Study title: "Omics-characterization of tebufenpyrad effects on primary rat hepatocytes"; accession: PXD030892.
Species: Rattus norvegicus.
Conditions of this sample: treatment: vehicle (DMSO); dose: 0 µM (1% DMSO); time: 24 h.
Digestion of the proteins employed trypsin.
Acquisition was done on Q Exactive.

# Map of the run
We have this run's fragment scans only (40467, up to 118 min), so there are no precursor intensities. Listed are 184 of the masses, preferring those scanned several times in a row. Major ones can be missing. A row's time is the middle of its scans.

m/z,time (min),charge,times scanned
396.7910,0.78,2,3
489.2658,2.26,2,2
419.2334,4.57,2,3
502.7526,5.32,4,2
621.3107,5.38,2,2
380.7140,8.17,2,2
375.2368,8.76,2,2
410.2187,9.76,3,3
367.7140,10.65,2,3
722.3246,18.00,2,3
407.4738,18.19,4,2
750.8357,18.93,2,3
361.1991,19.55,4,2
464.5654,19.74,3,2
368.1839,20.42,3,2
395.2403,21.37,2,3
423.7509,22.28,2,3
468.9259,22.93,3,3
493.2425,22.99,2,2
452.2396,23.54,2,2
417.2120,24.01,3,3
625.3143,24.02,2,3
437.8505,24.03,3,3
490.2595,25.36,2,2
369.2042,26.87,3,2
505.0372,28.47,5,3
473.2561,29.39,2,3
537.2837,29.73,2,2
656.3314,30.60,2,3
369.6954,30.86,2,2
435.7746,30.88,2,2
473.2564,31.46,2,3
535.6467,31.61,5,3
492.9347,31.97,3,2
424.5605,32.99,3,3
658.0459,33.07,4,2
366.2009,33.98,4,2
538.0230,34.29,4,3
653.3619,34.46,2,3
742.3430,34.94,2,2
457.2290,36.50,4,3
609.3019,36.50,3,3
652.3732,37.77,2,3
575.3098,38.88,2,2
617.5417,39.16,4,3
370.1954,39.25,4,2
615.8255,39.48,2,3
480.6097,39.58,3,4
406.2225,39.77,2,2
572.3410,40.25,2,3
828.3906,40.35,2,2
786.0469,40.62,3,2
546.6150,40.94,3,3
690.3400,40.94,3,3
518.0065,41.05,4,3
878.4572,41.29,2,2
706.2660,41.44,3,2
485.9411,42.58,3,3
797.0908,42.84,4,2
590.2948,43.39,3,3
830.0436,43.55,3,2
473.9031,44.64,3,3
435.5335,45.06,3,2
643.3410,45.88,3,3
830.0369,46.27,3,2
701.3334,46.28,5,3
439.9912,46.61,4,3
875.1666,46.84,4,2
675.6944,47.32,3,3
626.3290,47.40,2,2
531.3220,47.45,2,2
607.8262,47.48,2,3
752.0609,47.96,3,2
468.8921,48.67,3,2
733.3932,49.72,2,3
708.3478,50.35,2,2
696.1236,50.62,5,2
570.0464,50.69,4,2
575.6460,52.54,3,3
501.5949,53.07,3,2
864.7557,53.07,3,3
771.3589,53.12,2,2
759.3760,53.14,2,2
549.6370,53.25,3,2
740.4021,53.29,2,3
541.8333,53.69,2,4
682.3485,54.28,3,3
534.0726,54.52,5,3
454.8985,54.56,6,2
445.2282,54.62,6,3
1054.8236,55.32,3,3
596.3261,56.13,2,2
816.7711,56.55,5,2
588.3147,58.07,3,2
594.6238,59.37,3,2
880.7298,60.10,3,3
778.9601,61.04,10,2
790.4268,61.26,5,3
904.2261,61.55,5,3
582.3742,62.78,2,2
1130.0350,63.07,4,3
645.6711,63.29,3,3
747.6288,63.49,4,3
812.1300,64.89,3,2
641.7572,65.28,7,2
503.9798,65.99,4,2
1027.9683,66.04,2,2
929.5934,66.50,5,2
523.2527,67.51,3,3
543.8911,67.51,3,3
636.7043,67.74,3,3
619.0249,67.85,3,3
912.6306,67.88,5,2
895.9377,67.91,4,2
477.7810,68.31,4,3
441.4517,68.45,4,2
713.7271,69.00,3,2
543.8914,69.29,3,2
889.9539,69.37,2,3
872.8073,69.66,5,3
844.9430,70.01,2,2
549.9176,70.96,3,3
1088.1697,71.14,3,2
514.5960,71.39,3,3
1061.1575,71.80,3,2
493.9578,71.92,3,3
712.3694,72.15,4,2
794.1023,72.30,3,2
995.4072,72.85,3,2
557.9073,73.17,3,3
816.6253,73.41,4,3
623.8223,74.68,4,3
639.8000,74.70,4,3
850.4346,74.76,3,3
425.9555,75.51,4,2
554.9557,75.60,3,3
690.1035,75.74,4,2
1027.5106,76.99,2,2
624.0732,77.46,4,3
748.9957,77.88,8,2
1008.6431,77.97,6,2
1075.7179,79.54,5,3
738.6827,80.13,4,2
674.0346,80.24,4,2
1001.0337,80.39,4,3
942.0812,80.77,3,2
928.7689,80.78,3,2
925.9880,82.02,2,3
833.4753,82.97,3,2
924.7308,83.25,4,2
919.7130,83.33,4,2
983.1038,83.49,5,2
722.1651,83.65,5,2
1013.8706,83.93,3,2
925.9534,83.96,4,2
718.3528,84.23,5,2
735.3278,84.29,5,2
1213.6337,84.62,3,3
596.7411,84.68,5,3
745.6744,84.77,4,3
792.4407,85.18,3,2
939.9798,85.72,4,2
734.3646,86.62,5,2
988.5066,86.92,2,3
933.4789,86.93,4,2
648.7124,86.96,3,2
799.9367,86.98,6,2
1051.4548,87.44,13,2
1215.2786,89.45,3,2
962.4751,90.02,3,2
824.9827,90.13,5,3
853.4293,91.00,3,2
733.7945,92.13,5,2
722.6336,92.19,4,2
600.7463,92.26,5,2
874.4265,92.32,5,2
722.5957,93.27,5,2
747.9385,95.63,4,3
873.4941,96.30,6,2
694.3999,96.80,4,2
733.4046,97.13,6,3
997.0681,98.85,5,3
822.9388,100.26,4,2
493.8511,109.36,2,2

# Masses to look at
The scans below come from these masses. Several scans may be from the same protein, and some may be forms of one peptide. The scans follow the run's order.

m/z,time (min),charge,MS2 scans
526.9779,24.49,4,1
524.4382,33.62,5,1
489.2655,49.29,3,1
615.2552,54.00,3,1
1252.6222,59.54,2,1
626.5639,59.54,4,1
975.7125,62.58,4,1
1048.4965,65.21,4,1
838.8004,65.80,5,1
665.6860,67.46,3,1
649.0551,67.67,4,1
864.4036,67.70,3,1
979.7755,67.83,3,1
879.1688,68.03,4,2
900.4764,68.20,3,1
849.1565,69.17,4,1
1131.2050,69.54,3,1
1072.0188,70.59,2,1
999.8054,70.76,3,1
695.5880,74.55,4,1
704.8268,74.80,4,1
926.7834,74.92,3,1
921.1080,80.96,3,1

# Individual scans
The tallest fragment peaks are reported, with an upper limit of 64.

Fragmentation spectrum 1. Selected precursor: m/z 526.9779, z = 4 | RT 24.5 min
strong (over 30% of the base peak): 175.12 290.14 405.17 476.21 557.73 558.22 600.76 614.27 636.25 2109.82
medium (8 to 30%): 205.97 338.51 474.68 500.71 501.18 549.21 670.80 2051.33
Peptide candidates:
1. INKEC[Carbamidomethyl]C[Carbamidomethyl]HGDLLEC[Carbamidomethyl]ADDR (99%)
Source protein: Albumin (Alb, P02770)
Assigned peaks: 175.12 y1 | 290.14 y2 | 405.17 y3 | 476.21 y4 | 549.21 b9-NH3²⁺ | 557.73 b9²⁺ | 614.27 b10²⁺ | 636.25 y5 | 670.80 b11²⁺

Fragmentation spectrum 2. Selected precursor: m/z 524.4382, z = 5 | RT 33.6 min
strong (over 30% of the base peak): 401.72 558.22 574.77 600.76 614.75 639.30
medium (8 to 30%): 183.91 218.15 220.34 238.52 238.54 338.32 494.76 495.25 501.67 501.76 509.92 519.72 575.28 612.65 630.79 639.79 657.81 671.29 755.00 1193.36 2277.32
Peptide candidates:
1. IN[Deamidated]KEC[Carbamidomethyl]C[Carbamidomethyl]HGDLLEC[Carbamidomethyl]ADDRAELAK (85%)
Source protein: Albumin (Alb, P02770)
Assigned peaks: 218.15 y2 | 401.72 y7²⁺ | 494.76 y9²⁺ | 558.22 b9²⁺ | 574.77 y10²⁺ | 614.75 b10²⁺ | 630.79 y11-NH3²⁺ | 639.30 y11²⁺ | 671.29 b11²⁺

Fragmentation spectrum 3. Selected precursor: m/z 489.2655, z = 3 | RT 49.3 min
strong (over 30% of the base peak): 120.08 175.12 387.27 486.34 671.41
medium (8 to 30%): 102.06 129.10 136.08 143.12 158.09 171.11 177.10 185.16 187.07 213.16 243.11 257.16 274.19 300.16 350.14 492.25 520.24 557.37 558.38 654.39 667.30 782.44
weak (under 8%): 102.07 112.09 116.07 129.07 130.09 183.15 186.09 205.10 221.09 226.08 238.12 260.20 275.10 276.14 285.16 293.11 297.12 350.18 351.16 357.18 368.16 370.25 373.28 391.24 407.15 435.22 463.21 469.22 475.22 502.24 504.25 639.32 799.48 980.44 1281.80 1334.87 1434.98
Peptide candidates:
1. LGEYGFQNAVLVR (99%)
Source protein: Albumin (Alb, P02770)
Assigned peaks: 102.06 imm. E | 112.09 imm. R-NH3 | 120.08 imm. F | 136.08 imm. Y | 143.12 a2 | 158.09 y1-NH3 | 171.11 b2 | 175.12 y1 | 177.10 internal GF-CO | 186.09 internal NA | 187.07 internal GE | 205.10 internal GF | 221.09 internal YG | 243.11 internal QN | 257.16 y2-NH3 | 274.19 y2 | 275.10 internal EY-H2O | 276.14 internal FQ | 285.16 internal NAV | 293.11 internal EY | 300.16 b3 | 370.25 y3-NH3 | 387.27 y3 | 407.15 internal GEYG | 435.22 a4 | 463.21 b4 | 486.34 y4 | 502.24 b5-H2O | 520.24 b5 | 557.37 y5 | 654.39 y6-NH3 | 667.30 b6 | 671.41 y6 | 799.48 y7 | 980.44 b9

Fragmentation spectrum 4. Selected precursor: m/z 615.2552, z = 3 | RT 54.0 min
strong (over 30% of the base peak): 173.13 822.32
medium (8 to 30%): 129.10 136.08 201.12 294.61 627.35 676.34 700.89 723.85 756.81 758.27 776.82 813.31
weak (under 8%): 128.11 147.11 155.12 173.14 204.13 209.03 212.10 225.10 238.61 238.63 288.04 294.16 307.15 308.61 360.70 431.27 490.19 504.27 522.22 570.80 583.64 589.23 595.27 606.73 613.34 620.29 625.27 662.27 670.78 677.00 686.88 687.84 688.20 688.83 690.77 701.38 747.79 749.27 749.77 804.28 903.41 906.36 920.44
Peptide candidates:
1. TVMGDFAQFVDKC[Carbamidomethyl]C[Carbamidomethyl]K, carrying a calcium ion in place of two protons (+37.947 Da) at an undetermined site (40%)
Source protein: Albumin (Alb, P02770), if the peptide is right
Assigned peaks: 129.10 y1-H2O | 147.11 y1 | 173.13 a2 | 201.12 b2 | 307.15 y2 | 595.27 y4 | 662.27 y10-NH3²⁺ | 670.78 y10²⁺ | 747.79 y12-H2O²⁺ | 756.81 y12²⁺ | 813.31 y13-H2O²⁺ | 822.32 y13²⁺

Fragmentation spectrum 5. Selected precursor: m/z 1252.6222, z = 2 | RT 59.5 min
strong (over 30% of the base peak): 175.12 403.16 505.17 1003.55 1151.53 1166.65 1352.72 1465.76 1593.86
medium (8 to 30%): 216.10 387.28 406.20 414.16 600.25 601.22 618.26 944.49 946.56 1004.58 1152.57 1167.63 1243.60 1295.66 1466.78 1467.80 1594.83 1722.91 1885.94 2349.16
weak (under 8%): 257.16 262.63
Peptide candidates:
1. TNC[Carbamidomethyl]ELYEKLGEYGFQNAVLVR isolated at M+1 (99%)
Source protein: Albumin (Alb, P02770)
Assigned peaks: 175.12 y1 | 216.10 b2 | 257.16 y2-NH3 | 387.28 y3 | 403.16 internal C[Carbamidomethyl]EL | 406.20 internal ELY | 505.17 b4 | 600.25 b5-H2O | 601.22 b5-NH3 | 618.26 b5 | 946.56 y8 | 1003.55 y9 | 1151.53 b9 | 1166.65 y10 | 1243.60 parent-NH3²⁺ | 1295.66 y11 | 1352.72 y12 | 1465.76 y13 | 1593.86 y14 | 1722.91 y15 | 1885.94 y16

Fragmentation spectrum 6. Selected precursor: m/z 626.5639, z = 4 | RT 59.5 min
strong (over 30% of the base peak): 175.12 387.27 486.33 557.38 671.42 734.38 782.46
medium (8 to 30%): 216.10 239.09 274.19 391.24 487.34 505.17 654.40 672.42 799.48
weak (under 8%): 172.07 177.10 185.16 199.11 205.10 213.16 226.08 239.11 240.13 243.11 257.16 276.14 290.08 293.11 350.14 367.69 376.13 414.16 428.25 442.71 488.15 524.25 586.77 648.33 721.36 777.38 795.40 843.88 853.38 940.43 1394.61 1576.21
Relative to scan 3, this peptide measures about 1037.45 Da heavier. Shared peaks include scan 3's y1, y2, y3, y4, y5, y6 and y7.
Peptide candidates:
1. TNC[Carbamidomethyl]ELYEKLGEYGFQNAVLVR (99%)
Source protein: Albumin (Alb, P02770)
Assigned peaks: 175.12 y1 | 177.10 internal GF-CO | 185.16 internal VL-CO | 205.10 internal GF | 213.16 internal VL | 216.10 b2 | 257.16 y2-NH3 | 274.19 y2 | 276.14 internal FQ | 290.08 internal C[Carbamidomethyl]E | 293.11 internal YE | 350.14 internal GEY | 376.13 b3 | 387.27 y3 | 428.25 internal EKLG | 486.33 y4 | 488.15 b4-NH3 | 505.17 b4 | 557.38 y5 | 648.33 y11²⁺ | 654.40 y6-NH3 | 671.42 y6 | 782.46 y7-NH3 | 799.48 y7 | 843.88 b14-H2O²⁺

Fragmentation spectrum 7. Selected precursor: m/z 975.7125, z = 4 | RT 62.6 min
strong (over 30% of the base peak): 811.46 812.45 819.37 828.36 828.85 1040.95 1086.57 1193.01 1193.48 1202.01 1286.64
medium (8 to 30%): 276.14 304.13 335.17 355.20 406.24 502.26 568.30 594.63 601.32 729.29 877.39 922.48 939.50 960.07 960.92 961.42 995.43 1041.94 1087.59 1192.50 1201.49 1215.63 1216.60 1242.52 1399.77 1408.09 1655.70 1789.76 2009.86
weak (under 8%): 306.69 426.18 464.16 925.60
Peptide candidates:
1. KYEATLEKC[Carbamidomethyl]C[Carbamidomethyl]AEGDPPAC[Carbamidomethyl]YGTVLAEFQPLVEEPK (90%)
Source protein: Albumin (Alb, P02770)
Assigned peaks: 276.14 internal FQ | 355.20 y3-H2O | 406.24 y7²⁺ | 426.18 internal PPAC[Carbamidomethyl] | 502.26 y4 | 601.32 y5 | 811.46 y7 | 819.37 b14-H2O²⁺ | 828.36 b14²⁺ | 922.48 y8-NH3 | 939.50 y8 | 960.92 b17²⁺ | 961.42 b17²⁺ M+1 | 1040.95 b18²⁺ | 1086.57 y9 | 1192.50 b21-H2O²⁺ | 1193.01 b21-NH3²⁺ | 1201.49 b21²⁺ | 1215.63 y10 | 1242.52 b22-NH3²⁺ | 1286.64 y11 | 1399.77 y12 | 1655.70 b14

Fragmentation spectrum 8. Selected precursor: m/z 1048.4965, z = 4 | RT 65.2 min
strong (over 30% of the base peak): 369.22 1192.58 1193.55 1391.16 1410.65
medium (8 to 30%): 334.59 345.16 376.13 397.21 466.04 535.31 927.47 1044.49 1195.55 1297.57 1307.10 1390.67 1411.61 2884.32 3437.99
Peptide candidates:
1. SQC[Carbamidomethyl]LAEIEHDNIPADLPSIAADFVEDKEVC[Carbamidomethyl]KNYAEAK isolated at M+1 (30%)
2. SQC[Carbamidomethyl]LAEIEHDNIPADLPSIAADFVEDKEVC[Carbamidomethyl]KN[Deamidated]YAEAK (20%)
The 1 Da shift has two readings: isotope or deamidation.
Source protein: Albumin (Alb, P02770), if the peptide is right
Assigned peaks for the first candidate: 345.16 internal C[Carbamidomethyl]LA | 369.22 internal PSIA | 376.13 b3 | 927.47 y25³⁺ | 1192.58 y21²⁺ | 1297.57 b11 | 1410.65 b12

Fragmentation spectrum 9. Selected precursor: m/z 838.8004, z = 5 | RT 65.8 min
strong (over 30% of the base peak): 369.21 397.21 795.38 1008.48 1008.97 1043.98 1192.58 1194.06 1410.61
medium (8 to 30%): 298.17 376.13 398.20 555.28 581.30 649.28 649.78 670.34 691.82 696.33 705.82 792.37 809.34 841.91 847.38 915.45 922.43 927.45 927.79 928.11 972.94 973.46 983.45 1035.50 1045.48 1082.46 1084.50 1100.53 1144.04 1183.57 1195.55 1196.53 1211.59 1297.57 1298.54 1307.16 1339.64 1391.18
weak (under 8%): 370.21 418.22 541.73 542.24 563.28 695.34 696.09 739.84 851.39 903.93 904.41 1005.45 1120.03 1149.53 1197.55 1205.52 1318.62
Peptide candidates:
1. SQC[Carbamidomethyl]LAEIEHDNIPADLPSIAADFVEDKEVC[Carbamidomethyl]KNYAEAK (99%)
Source protein: Albumin (Alb, P02770)
Assigned peaks: 298.17 internal LPS | 369.21 internal PSIA | 376.13 b3 | 418.22 y4 | 542.24 b5-H2O | 555.28 internal PSIAAD | 563.28 y5-H2O | 581.30 y5 | 649.28 b11²⁺ | 670.34 y11²⁺ | 695.34 y6 | 696.33 y18³⁺ | 705.82 b12²⁺ | 792.37 y13²⁺ | 795.38 y21³⁺ | 841.91 y14²⁺ | 847.38 b15²⁺ | 903.93 b16²⁺ | 915.45 y15²⁺ | 927.45 y25³⁺ | 972.94 y16²⁺ | 983.45 y8 | 1008.48 y17²⁺ | 1035.50 y18-NH3²⁺ | 1043.98 y18²⁺ | 1100.53 y19²⁺ | 1144.04 y20²⁺ | 1183.57 y21-H2O²⁺ | 1192.58 y21²⁺ | 1211.59 y10 | 1297.57 b11 | 1339.64 y11 | 1410.61 b12

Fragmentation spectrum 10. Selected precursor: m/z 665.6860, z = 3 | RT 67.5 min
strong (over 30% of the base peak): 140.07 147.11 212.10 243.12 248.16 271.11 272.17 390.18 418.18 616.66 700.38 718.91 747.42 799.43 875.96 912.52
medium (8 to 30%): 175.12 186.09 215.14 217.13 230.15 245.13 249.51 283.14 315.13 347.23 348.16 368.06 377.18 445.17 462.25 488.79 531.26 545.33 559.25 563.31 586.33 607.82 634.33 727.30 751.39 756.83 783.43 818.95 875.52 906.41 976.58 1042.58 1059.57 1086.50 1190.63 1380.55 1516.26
Peptide candidates:
1. FPNAEFAEITKLATDVTK (99%)
Source protein: Albumin (Alb, P02770)
Assigned peaks: 147.11 y1 | 217.13 a2 | 230.15 y2-H2O | 245.13 b2 | 248.16 y2 | 283.14 internal PNA | 347.23 y3 | 348.16 internal AEF | 462.25 y4 | 488.79 y9²⁺ | 531.26 a5 | 545.33 y10²⁺ | 559.25 b5 | 563.31 y5 | 616.66 y17³⁺ | 634.33 y6 | 718.91 y13²⁺ | 747.42 y7 | 783.43 y14²⁺ | 818.95 y15²⁺ | 875.52 y8 | 875.96 y16²⁺ | 906.41 b8 | 976.58 y9

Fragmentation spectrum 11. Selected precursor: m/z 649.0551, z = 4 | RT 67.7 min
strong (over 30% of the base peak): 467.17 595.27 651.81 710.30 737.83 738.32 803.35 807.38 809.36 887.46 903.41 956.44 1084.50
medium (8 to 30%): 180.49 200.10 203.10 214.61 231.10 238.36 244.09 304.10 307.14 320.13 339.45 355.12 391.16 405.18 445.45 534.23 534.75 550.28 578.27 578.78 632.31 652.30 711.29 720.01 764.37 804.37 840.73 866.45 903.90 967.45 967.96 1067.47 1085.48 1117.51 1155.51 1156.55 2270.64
Peptide candidates:
1. ATEDQLKTVMGDFAQFVDKC[Carbamidomethyl]C[Carbamidomethyl]K isolated at M+2 (99%)
Source protein: Albumin (Alb, P02770)
Assigned peaks: 200.10 internal AQ | 203.10 internal TE-CO | 231.10 internal TE | 244.09 internal DQ | 307.14 y2 | 320.13 internal GDF | 405.18 y6²⁺ | 467.17 y3 | 534.23 y8-NH3²⁺ | 550.28 b10-H2O²⁺ | 578.27 y9²⁺ | 578.78 b11-H2O²⁺ | 595.27 y4 | 651.81 y10²⁺ | 710.30 y5 | 737.83 y12²⁺ | 803.35 y13²⁺ | 809.36 y6 | 840.73 y21³⁺ | 887.46 b8 | 903.41 y15²⁺ | 956.44 y7 | 967.45 y16²⁺ | 1067.47 y8-NH3 | 1084.50 y8 | 1156.55 b11-H2O

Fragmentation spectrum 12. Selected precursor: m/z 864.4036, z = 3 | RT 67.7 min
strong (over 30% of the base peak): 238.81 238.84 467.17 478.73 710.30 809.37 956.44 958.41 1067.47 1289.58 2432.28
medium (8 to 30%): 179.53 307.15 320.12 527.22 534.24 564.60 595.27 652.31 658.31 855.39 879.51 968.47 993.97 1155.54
Peptide candidates:
1. ATEDQLKTVMGDFAQFVDKC[Carbamidomethyl]C[Carbamidomethyl]K (90%)
Source protein: Albumin (Alb, P02770)
Assigned peaks: 307.15 y2 | 467.17 y3 | 478.73 y7²⁺ | 527.22 b5-H2O | 534.24 y8-NH3²⁺ | 595.27 y4 | 658.31 b6 | 710.30 y5 | 809.37 y6 | 956.44 y7 | 1067.47 y8-NH3 | 1155.54 y9 | 1289.58 b12

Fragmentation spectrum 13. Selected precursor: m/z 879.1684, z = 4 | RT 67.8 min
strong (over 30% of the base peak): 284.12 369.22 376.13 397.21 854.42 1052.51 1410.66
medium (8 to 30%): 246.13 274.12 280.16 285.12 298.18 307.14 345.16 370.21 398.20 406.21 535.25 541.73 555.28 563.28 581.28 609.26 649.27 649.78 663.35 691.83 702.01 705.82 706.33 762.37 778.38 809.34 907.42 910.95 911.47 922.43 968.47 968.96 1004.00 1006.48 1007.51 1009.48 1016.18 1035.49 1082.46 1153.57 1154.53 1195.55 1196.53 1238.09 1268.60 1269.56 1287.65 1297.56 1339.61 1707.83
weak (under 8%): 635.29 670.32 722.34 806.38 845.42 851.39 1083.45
Against scan 9, this peptide measures about 676.32 Da lighter. Shared peaks include scan 9's b3, b11, b11²⁺ and b12²⁺. Shifted by that mass, divided by the ion's charge: that scan's y17²⁺ to 670.32 (y11²⁺ here), y19²⁺ to 762.37 (y13²⁺ here), y21²⁺ to 854.42 (y15²⁺ here), y25³⁺ to 702.01 (y19³⁺ here).
Peptide candidates:
1. SQC[Carbamidomethyl]LAEIEHDNIPADLPSIAADFVEDKEVC[Carbamidomethyl]K (99%)
Source protein: Albumin (Alb, P02770)
Assigned peaks: 246.13 internal C[Carbamidomethyl]L-CO | 274.12 internal C[Carbamidomethyl]L | 280.16 internal LPS-H2O | 284.12 internal PAD | 298.18 internal LPS | 307.14 y2 | 345.16 internal C[Carbamidomethyl]LA | 369.22 internal PSIA | 376.13 b3 | 397.21 internal IPAD | 406.21 y3 | 535.25 y4 | 555.28 internal PSIAAD | 649.27 b11²⁺ | 663.35 y5 | 670.32 y11²⁺ | 702.01 y19³⁺ | 705.82 b12²⁺ | 762.37 y13²⁺ | 778.38 y6 | 845.42 y15-H2O²⁺ | 854.42 y15²⁺ | 907.42 y7 | 910.95 y16²⁺ | 968.47 y17²⁺ | 1004.00 y18²⁺ | 1006.48 y8 | 1052.51 b19²⁺ | 1153.57 y9 | 1268.60 y10 | 1269.56 a11 | 1297.56 b11 | 1339.61 y11 | 1410.66 b12 | 1707.83 y15

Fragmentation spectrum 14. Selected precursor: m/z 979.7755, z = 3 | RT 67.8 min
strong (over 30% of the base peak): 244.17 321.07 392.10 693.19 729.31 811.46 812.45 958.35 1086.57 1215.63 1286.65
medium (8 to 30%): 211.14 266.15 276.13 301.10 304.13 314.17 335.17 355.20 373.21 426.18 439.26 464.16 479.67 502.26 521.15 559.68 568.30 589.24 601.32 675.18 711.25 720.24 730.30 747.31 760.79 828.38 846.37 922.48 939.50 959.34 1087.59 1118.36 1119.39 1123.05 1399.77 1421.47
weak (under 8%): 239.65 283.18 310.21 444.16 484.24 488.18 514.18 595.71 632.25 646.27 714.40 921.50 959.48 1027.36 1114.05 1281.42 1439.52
Against scan 7, the neutral mass is about 962.52 Da lighter. The peaks in common include that scan's y4, y5, y7, y8, y9, y10, y11 and y12. Shifted by that mass: scan 7's b14 to 693.19 (b6 here).
Peptide candidates:
1. C[Carbamidomethyl]C[Carbamidomethyl]AEGDPPAC[Carbamidomethyl]YGTVLAEFQPLVEEPK (99%)
Source protein: Albumin (Alb, P02770)
Assigned peaks: 211.14 internal PL | 244.17 y2 | 266.15 internal PPA | 276.13 internal FQ | 310.21 internal PLV | 314.17 internal LAE | 321.07 b2 | 355.20 y3-H2O | 373.21 y3 | 392.10 b3 | 426.18 internal PPAC[Carbamidomethyl] | 439.26 internal PLVE | 484.24 y4-H2O | 502.26 y4 | 521.15 b4 | 568.30 internal PLVEE | 601.32 y5 | 646.27 internal PPAC[Carbamidomethyl]YG | 675.18 b6-H2O | 693.19 b6 | 714.40 y6 | 811.46 y7 | 921.50 y8-H2O | 922.48 y8-NH3 | 939.50 y8 | 958.35 b9 | 1086.57 y9 | 1114.05 y20-H2O²⁺ | 1118.36 b10 | 1123.05 y20²⁺ | 1215.63 y10 | 1281.42 b11 | 1286.65 y11 | 1399.77 y12 | 1421.47 b13-H2O | 1439.52 b13

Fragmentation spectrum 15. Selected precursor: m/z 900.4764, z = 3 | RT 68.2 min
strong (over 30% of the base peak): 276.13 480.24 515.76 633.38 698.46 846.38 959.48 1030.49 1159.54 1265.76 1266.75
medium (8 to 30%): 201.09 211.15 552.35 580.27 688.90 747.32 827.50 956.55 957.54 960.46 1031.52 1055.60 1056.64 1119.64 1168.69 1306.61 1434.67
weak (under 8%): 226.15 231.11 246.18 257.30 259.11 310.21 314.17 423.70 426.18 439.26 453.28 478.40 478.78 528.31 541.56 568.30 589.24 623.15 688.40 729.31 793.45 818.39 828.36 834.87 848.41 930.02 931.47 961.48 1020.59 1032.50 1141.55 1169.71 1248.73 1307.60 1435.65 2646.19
Peptide candidates:
1. PPAC[Carbamidomethyl]YGTVLAEFQPLVEEPKNLVK (99%)
Source protein: Albumin (Alb, P02770)
Assigned peaks: 201.09 internal AE | 211.15 internal PL | 226.15 internal PK | 246.18 y2 | 276.13 internal FQ | 310.21 internal PLV | 314.17 internal LAE | 426.18 b4 | 439.26 internal PLVE | 453.28 internal PKNL | 478.78 y8²⁺ | 528.31 y9²⁺ | 552.35 internal PKNLV | 568.30 internal PLVEE | 589.24 b5 | 633.38 y11²⁺ | 688.40 y12-H2O²⁺ | 688.90 y12-NH3²⁺ | 698.46 y6 | 729.31 b7-H2O | 747.32 b7 | 818.39 a8 | 827.50 y7 | 828.36 b8-H2O | 846.38 b8 | 931.47 a9 | 956.55 y8 | 959.48 b9 | 1030.49 b10 | 1055.60 y9 | 1141.55 b11-H2O | 1159.54 b11 | 1168.69 y10 | 1248.73 y11-NH3 | 1265.76 y11 | 1306.61 b12 | 1434.67 b13

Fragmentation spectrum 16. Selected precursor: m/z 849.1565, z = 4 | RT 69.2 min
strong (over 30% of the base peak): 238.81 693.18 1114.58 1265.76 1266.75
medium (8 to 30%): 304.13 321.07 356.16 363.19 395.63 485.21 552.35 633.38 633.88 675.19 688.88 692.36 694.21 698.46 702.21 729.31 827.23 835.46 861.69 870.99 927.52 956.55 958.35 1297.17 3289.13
Peptide candidates:
1. C[Carbamidomethyl]C[Carbamidomethyl]AEGDPPAC[Carbamidomethyl]YGTVLAEFQPLVEEPKNLVK isolated at M+2 (90%)
Source protein: Albumin (Alb, P02770)
Assigned peaks: 321.07 b2 | 633.38 y11²⁺ | 633.88 y11²⁺ M+1 | 675.19 b6-H2O | 688.88 y12-NH3²⁺ | 693.18 b6 | 698.46 y6 | 835.46 y14²⁺ | 870.99 y15²⁺ | 927.52 y16²⁺ | 956.55 y8 | 958.35 b9 | 1265.76 y11

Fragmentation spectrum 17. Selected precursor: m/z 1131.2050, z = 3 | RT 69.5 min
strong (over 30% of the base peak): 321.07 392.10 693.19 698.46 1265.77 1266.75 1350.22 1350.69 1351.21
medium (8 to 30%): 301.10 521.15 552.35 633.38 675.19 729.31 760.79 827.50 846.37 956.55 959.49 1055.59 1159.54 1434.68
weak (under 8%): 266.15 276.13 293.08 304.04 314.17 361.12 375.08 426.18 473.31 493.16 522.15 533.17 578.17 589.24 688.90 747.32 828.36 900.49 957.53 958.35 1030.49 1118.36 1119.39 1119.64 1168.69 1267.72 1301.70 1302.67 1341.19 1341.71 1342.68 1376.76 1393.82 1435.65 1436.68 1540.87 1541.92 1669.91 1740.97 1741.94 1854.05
Compared with scan 14, the neutral mass is about 454.29 Da heavier. Recurring here: scan 14's b2, b3, b4, b6, b9 and b10. Moved by the same mass: that scan's y2 to 698.46 (y6 here), y3 to 827.50 (y7 here), y4 to 956.55 (y8 here), y5 to 1055.59 (y9 here), y6 to 1168.69 (y10 here).
Peptide candidates:
1. C[Carbamidomethyl]C[Carbamidomethyl]AEGDPPAC[Carbamidomethyl]YGTVLAEFQPLVEEPKNLVK (99%)
Source protein: Albumin (Alb, P02770)
Assigned peaks: 266.15 internal PPA | 276.13 internal FQ | 293.08 a2 | 314.17 internal LAE | 321.07 b2 | 361.12 internal C[Carbamidomethyl]AE | 392.10 b3 | 426.18 internal PPAC[Carbamidomethyl] | 473.31 y4 | 521.15 b4 | 578.17 b5 | 633.38 y11²⁺ | 675.19 b6-H2O | 688.90 y12-NH3²⁺ | 693.19 b6 | 698.46 y6 | 827.50 y7 | 956.55 y8 | 958.35 b9 | 1055.59 y9 | 1118.36 b10 | 1168.69 y10 | 1265.77 y11 | 1301.70 y23²⁺ | 1341.19 y24-H2O²⁺ | 1341.71 y24-NH3²⁺ | 1350.22 y24²⁺ | 1376.76 y12-NH3 | 1393.82 y12 | 1540.87 y13 | 1669.91 y14 | 1740.97 y15 | 1854.05 y16

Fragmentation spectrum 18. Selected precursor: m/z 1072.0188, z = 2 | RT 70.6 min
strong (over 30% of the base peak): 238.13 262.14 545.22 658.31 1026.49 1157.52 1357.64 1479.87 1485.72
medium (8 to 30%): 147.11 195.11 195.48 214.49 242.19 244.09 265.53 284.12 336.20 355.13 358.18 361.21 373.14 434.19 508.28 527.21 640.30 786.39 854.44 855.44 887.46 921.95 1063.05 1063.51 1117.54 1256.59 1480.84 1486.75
Compared with scan 12, this peptide measures about 448.17 Da lighter. Recurring here: scan 12's b6. Shifted by that mass: that scan's y5 to 262.14 (y2 here), y6 to 361.21 (y3 here), y7 to 508.28 (y4 here).
Peptide candidates:
1. ATEDQLKTVMGDFAQFVDK (99%)
Source protein: Albumin (Alb, P02770)
Assigned peaks: 147.11 y1 | 242.19 internal LK | 244.09 internal DQ | 262.14 y2 | 284.12 b3-H2O | 361.21 y3 | 508.28 y4 | 527.21 b5-H2O | 545.22 b5 | 640.30 b6-H2O | 658.31 b6 | 786.39 b7 | 854.44 y7 | 855.44 y15-NH3²⁺ | 887.46 b8 | 1026.49 y9 | 1063.51 parent-NH3²⁺ | 1117.54 b10 | 1157.52 y10 | 1256.59 y11 | 1357.64 y12 | 1485.72 y13

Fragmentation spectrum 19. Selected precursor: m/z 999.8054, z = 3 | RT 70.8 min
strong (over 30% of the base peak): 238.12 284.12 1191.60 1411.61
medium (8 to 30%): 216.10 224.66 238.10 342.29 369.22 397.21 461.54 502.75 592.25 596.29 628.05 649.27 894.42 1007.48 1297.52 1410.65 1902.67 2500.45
Compared with scan 13, the neutral mass is about 516.25 Da lighter. Recurring here: that scan's b11²⁺ and b12. Shifted by that mass, divided by the ion's charge: that scan's y15 to 1191.60 (y11 here), y15²⁺ to 596.29 (y11²⁺ here).
Peptide candidates:
1. SQC[Carbamidomethyl]LAEIEHDNIPADLPSIAADFVEDK (60%)
Source protein: Albumin (Alb, P02770), if the peptide is right
Assigned peaks: 216.10 b2 | 284.12 internal PAD | 397.21 internal IPAD | 592.25 b10²⁺ | 596.29 y11²⁺ | 649.27 b11²⁺ | 894.42 y8 | 1191.60 y11 | 1297.52 b11 | 1410.65 b12

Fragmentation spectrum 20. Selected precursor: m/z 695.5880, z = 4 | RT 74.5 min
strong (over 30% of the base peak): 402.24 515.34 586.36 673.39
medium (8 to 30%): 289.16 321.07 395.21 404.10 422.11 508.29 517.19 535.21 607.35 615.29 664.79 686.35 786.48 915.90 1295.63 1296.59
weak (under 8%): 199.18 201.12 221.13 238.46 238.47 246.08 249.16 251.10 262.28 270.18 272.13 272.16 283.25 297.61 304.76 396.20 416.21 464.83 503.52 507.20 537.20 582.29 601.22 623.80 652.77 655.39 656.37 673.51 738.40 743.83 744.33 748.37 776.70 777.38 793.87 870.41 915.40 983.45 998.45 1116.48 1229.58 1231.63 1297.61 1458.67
Peptide candidates:
1. C[Carbamidomethyl]C[Carbamidomethyl]TLPEAQRLPC[Carbamidomethyl]VEDYLSAILNR isolated at M+1 (99%)
Source protein: Albumin (Alb, P02770)
Assigned peaks: 201.12 internal LS | 272.13 y2-NH3 | 272.16 internal LSA | 289.16 y2 | 321.07 b2 | 402.24 y3 | 404.10 b3-H2O | 422.11 b3 | 507.20 a4 | 515.34 y4 | 517.19 b4-H2O | 535.21 b4 | 582.29 internal PEAQR | 586.36 y5 | 601.22 internal PC[Carbamidomethyl]VED | 615.29 b10²⁺ | 655.39 y6-H2O | 656.37 y6-NH3 | 673.39 y6 | 743.83 b12²⁺ | 744.33 b12²⁺ M+1 | 786.48 y7 | 915.40 b15²⁺ | 915.90 b15²⁺ M+1 | 1116.48 b9 | 1229.58 b10

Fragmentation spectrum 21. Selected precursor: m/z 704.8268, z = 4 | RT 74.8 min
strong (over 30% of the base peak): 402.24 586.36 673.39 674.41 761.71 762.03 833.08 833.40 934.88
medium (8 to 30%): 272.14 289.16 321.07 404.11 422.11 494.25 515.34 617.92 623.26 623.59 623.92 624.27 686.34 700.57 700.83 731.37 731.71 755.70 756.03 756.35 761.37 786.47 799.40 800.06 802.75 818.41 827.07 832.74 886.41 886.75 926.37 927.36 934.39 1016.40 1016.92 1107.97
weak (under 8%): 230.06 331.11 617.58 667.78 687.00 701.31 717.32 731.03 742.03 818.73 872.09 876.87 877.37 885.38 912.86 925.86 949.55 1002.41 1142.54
Peptide candidates:
1. C[Carbamidomethyl]C[Carbamidomethyl]TLPEAQRLPC[Carbamidomethyl]VEDYLSAILNR with a calcium ion in place of two protons (+37.947 Da) (unlocalised) (90%)
Source protein: Albumin (Alb, P02770)
Assigned peaks: 272.14 y2-NH3 | 289.16 y2 | 321.07 b2 | 402.24 y3 | 404.11 b3-H2O | 422.11 b3 | 515.34 y4 | 586.36 y5 | 673.39 y6 | 700.57 parent-NH3⁴⁺ | 761.37 y19³⁺ | 786.47 y7 | 832.74 y21³⁺ | 876.87 b14²⁺ | 925.86 b15-NH3²⁺ | 926.37 b15-NH3²⁺ M+1 | 934.39 b15²⁺ | 949.55 y8

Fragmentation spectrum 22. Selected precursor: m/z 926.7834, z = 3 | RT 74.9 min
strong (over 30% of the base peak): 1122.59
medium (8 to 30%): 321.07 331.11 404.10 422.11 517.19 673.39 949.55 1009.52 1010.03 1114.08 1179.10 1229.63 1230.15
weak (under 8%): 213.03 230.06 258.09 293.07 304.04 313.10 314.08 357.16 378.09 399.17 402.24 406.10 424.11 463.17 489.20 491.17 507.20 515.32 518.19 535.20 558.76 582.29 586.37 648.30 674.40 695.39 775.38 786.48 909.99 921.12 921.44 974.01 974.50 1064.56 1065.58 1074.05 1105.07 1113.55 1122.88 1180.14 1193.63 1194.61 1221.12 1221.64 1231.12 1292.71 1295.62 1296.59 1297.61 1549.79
Compared with scan 21, the neutral mass is about 37.95 Da lighter. The peaks in common include scan 21's b2, b3, y3, y4, y5, y6, y7 and y8.
Peptide candidates:
1. C[Carbamidomethyl]C[Carbamidomethyl]TLPEAQRLPC[Carbamidomethyl]VEDYLSAILNR (99%)
Source protein: Albumin (Alb, P02770)
Assigned peaks: 258.09 internal PC[Carbamidomethyl] | 293.07 a2 | 321.07 b2 | 357.16 internal PC[Carbamidomethyl]V | 402.24 y3 | 404.10 b3-H2O | 422.11 b3 | 507.20 a4 | 515.32 y4 | 517.19 b4-H2O | 535.20 b4 | 558.76 b9²⁺ | 582.29 internal PEAQR | 586.37 y5 | 673.39 y6 | 775.38 y13²⁺ | 786.48 y7 | 909.99 y15²⁺ | 921.12 parent-NH3³⁺ | 949.55 y8 | 974.01 y16²⁺ | 1009.52 y17²⁺ | 1064.56 y9 | 1074.05 y18²⁺ | 1113.55 y19-H2O²⁺ | 1114.08 y19-NH3²⁺ | 1122.59 y19²⁺ | 1179.10 y20²⁺ | 1193.63 y10 | 1221.12 y21-NH3²⁺ | 1229.63 y21²⁺ | 1549.79 y13

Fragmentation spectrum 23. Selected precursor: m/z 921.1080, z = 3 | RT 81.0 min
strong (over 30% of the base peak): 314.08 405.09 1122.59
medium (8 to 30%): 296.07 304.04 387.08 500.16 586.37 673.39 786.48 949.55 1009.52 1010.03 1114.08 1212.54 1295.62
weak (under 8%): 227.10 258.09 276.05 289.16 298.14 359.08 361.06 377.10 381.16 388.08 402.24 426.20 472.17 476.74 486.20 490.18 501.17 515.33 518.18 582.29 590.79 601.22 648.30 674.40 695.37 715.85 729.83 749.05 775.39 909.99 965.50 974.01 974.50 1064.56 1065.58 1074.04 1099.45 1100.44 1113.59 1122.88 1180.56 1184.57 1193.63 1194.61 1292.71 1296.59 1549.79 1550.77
Relative to scan 22, this peptide measures about 17.03 Da lighter. Recurring here: scan 22's y10, y13, y13²⁺, y15²⁺, y16²⁺, y17²⁺, y18²⁺ and y19²⁺. Shifted by that mass: scan 22's b2 to 304.04, b3 to 405.09, b4 to 518.18.
Peptide candidates:
1. C[Pyro-carbamidomethyl]C[Carbamidomethyl]TLPEAQRLPC[Carbamidomethyl]VEDYLSAILNR (90%)
Source protein: Albumin (Alb, P02770)
Assigned peaks: 227.10 internal PE | 258.09 internal PC[Carbamidomethyl] | 276.05 a2 | 289.16 y2 | 298.14 internal PEA | 304.04 b2 | 377.10 a3 | 387.08 b3-H2O | 402.24 y3 | 405.09 b3 | 426.20 internal PEAQ | 486.20 internal PC[Carbamidomethyl]VE | 490.18 a4 | 500.16 b4-H2O | 515.33 y4 | 518.18 b4 | 586.37 y5 | 601.22 internal PC[Carbamidomethyl]VED | 673.39 y6 | 775.39 y13²⁺ | 786.48 y7 | 909.99 y15²⁺ | 949.55 y8 | 965.50 y16-NH3²⁺ | 974.01 y16²⁺ | 1009.52 y17²⁺ | 1064.56 y9 | 1074.04 y18²⁺ | 1099.45 b9 | 1113.59 y19-H2O²⁺ | 1114.08 y19-NH3²⁺ | 1122.59 y19²⁺ | 1180.56 b20²⁺ | 1193.63 y10 | 1212.54 b10 | 1292.71 y11 | 1549.79 y13

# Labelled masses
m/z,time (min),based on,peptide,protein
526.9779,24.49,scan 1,INKEC[Carbamidomethyl]C[Carbamidomethyl]HGDLLEC[Carbamidomethyl]ADDR,Alb
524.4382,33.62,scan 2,IN[Deamidated]KEC[Carbamidomethyl]C[Carbamidomethyl]HGDLLEC[Carbamidomethyl]ADDRAELAK,Alb
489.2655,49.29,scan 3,LGEYGFQNAVLVR,Alb
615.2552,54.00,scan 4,"TVMGDFAQFVDKC[Carbamidomethyl]C[Carbamidomethyl]K and a calcium ion in place of two protons (+37.947 Da), position not fixed by the fragments (only a guess)","Alb, if the peptide is right"
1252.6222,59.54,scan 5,TNC[Carbamidomethyl]ELYEKLGEYGFQNAVLVR isolated at M+1,Alb
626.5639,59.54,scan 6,TNC[Carbamidomethyl]ELYEKLGEYGFQNAVLVR,Alb
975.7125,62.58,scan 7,KYEATLEKC[Carbamidomethyl]C[Carbamidomethyl]AEGDPPAC[Carbamidomethyl]YGTVLAEFQPLVEEPK,Alb
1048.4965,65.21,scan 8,SQC[Carbamidomethyl]LAEIEHDNIPADLPSIAADFVEDKEVC[Carbamidomethyl]KNYAEAK isolated at M+1 (only a guess),"Alb, if the peptide is right"
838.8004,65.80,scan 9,SQC[Carbamidomethyl]LAEIEHDNIPADLPSIAADFVEDKEVC[Carbamidomethyl]KNYAEAK,Alb
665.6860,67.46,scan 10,FPNAEFAEITKLATDVTK,Alb
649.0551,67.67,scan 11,ATEDQLKTVMGDFAQFVDKC[Carbamidomethyl]C[Carbamidomethyl]K isolated at M+2,Alb
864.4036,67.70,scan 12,ATEDQLKTVMGDFAQFVDKC[Carbamidomethyl]C[Carbamidomethyl]K,Alb
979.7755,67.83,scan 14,C[Carbamidomethyl]C[Carbamidomethyl]AEGDPPAC[Carbamidomethyl]YGTVLAEFQPLVEEPK,Alb
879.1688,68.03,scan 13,SQC[Carbamidomethyl]LAEIEHDNIPADLPSIAADFVEDKEVC[Carbamidomethyl]K,Alb
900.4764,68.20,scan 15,PPAC[Carbamidomethyl]YGTVLAEFQPLVEEPKNLVK,Alb
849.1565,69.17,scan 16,C[Carbamidomethyl]C[Carbamidomethyl]AEGDPPAC[Carbamidomethyl]YGTVLAEFQPLVEEPKNLVK isolated at M+2,Alb
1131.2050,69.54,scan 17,C[Carbamidomethyl]C[Carbamidomethyl]AEGDPPAC[Carbamidomethyl]YGTVLAEFQPLVEEPKNLVK,Alb
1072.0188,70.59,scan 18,ATEDQLKTVMGDFAQFVDK,Alb
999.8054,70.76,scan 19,SQC[Carbamidomethyl]LAEIEHDNIPADLPSIAADFVEDK (uncertain),"Alb, if the peptide is right"
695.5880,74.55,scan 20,C[Carbamidomethyl]C[Carbamidomethyl]TLPEAQRLPC[Carbamidomethyl]VEDYLSAILNR isolated at M+1,Alb
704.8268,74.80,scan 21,C[Carbamidomethyl]C[Carbamidomethyl]TLPEAQRLPC[Carbamidomethyl]VEDYLSAILNR with a calcium ion in place of two protons (+37.947 Da) (unlocalised),Alb
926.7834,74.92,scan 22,C[Carbamidomethyl]C[Carbamidomethyl]TLPEAQRLPC[Carbamidomethyl]VEDYLSAILNR,Alb
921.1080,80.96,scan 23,C[Pyro-carbamidomethyl]C[Carbamidomethyl]TLPEAQRLPC[Carbamidomethyl]VEDYLSAILNR,Alb

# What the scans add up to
- Scans 1, 2, 3, 5, 6, 7, 9, 10, 11, 12, 13, 14, 15, 16, 17, 18, 20, 21, 22 and 23: 14 peptides of Albumin (Alb, P02770). These scans cover residues 247-286, 311-347, 376-434, 461-483 and 563-584 of its 608 residues. Scans 4, 8 and 19 may belong here too.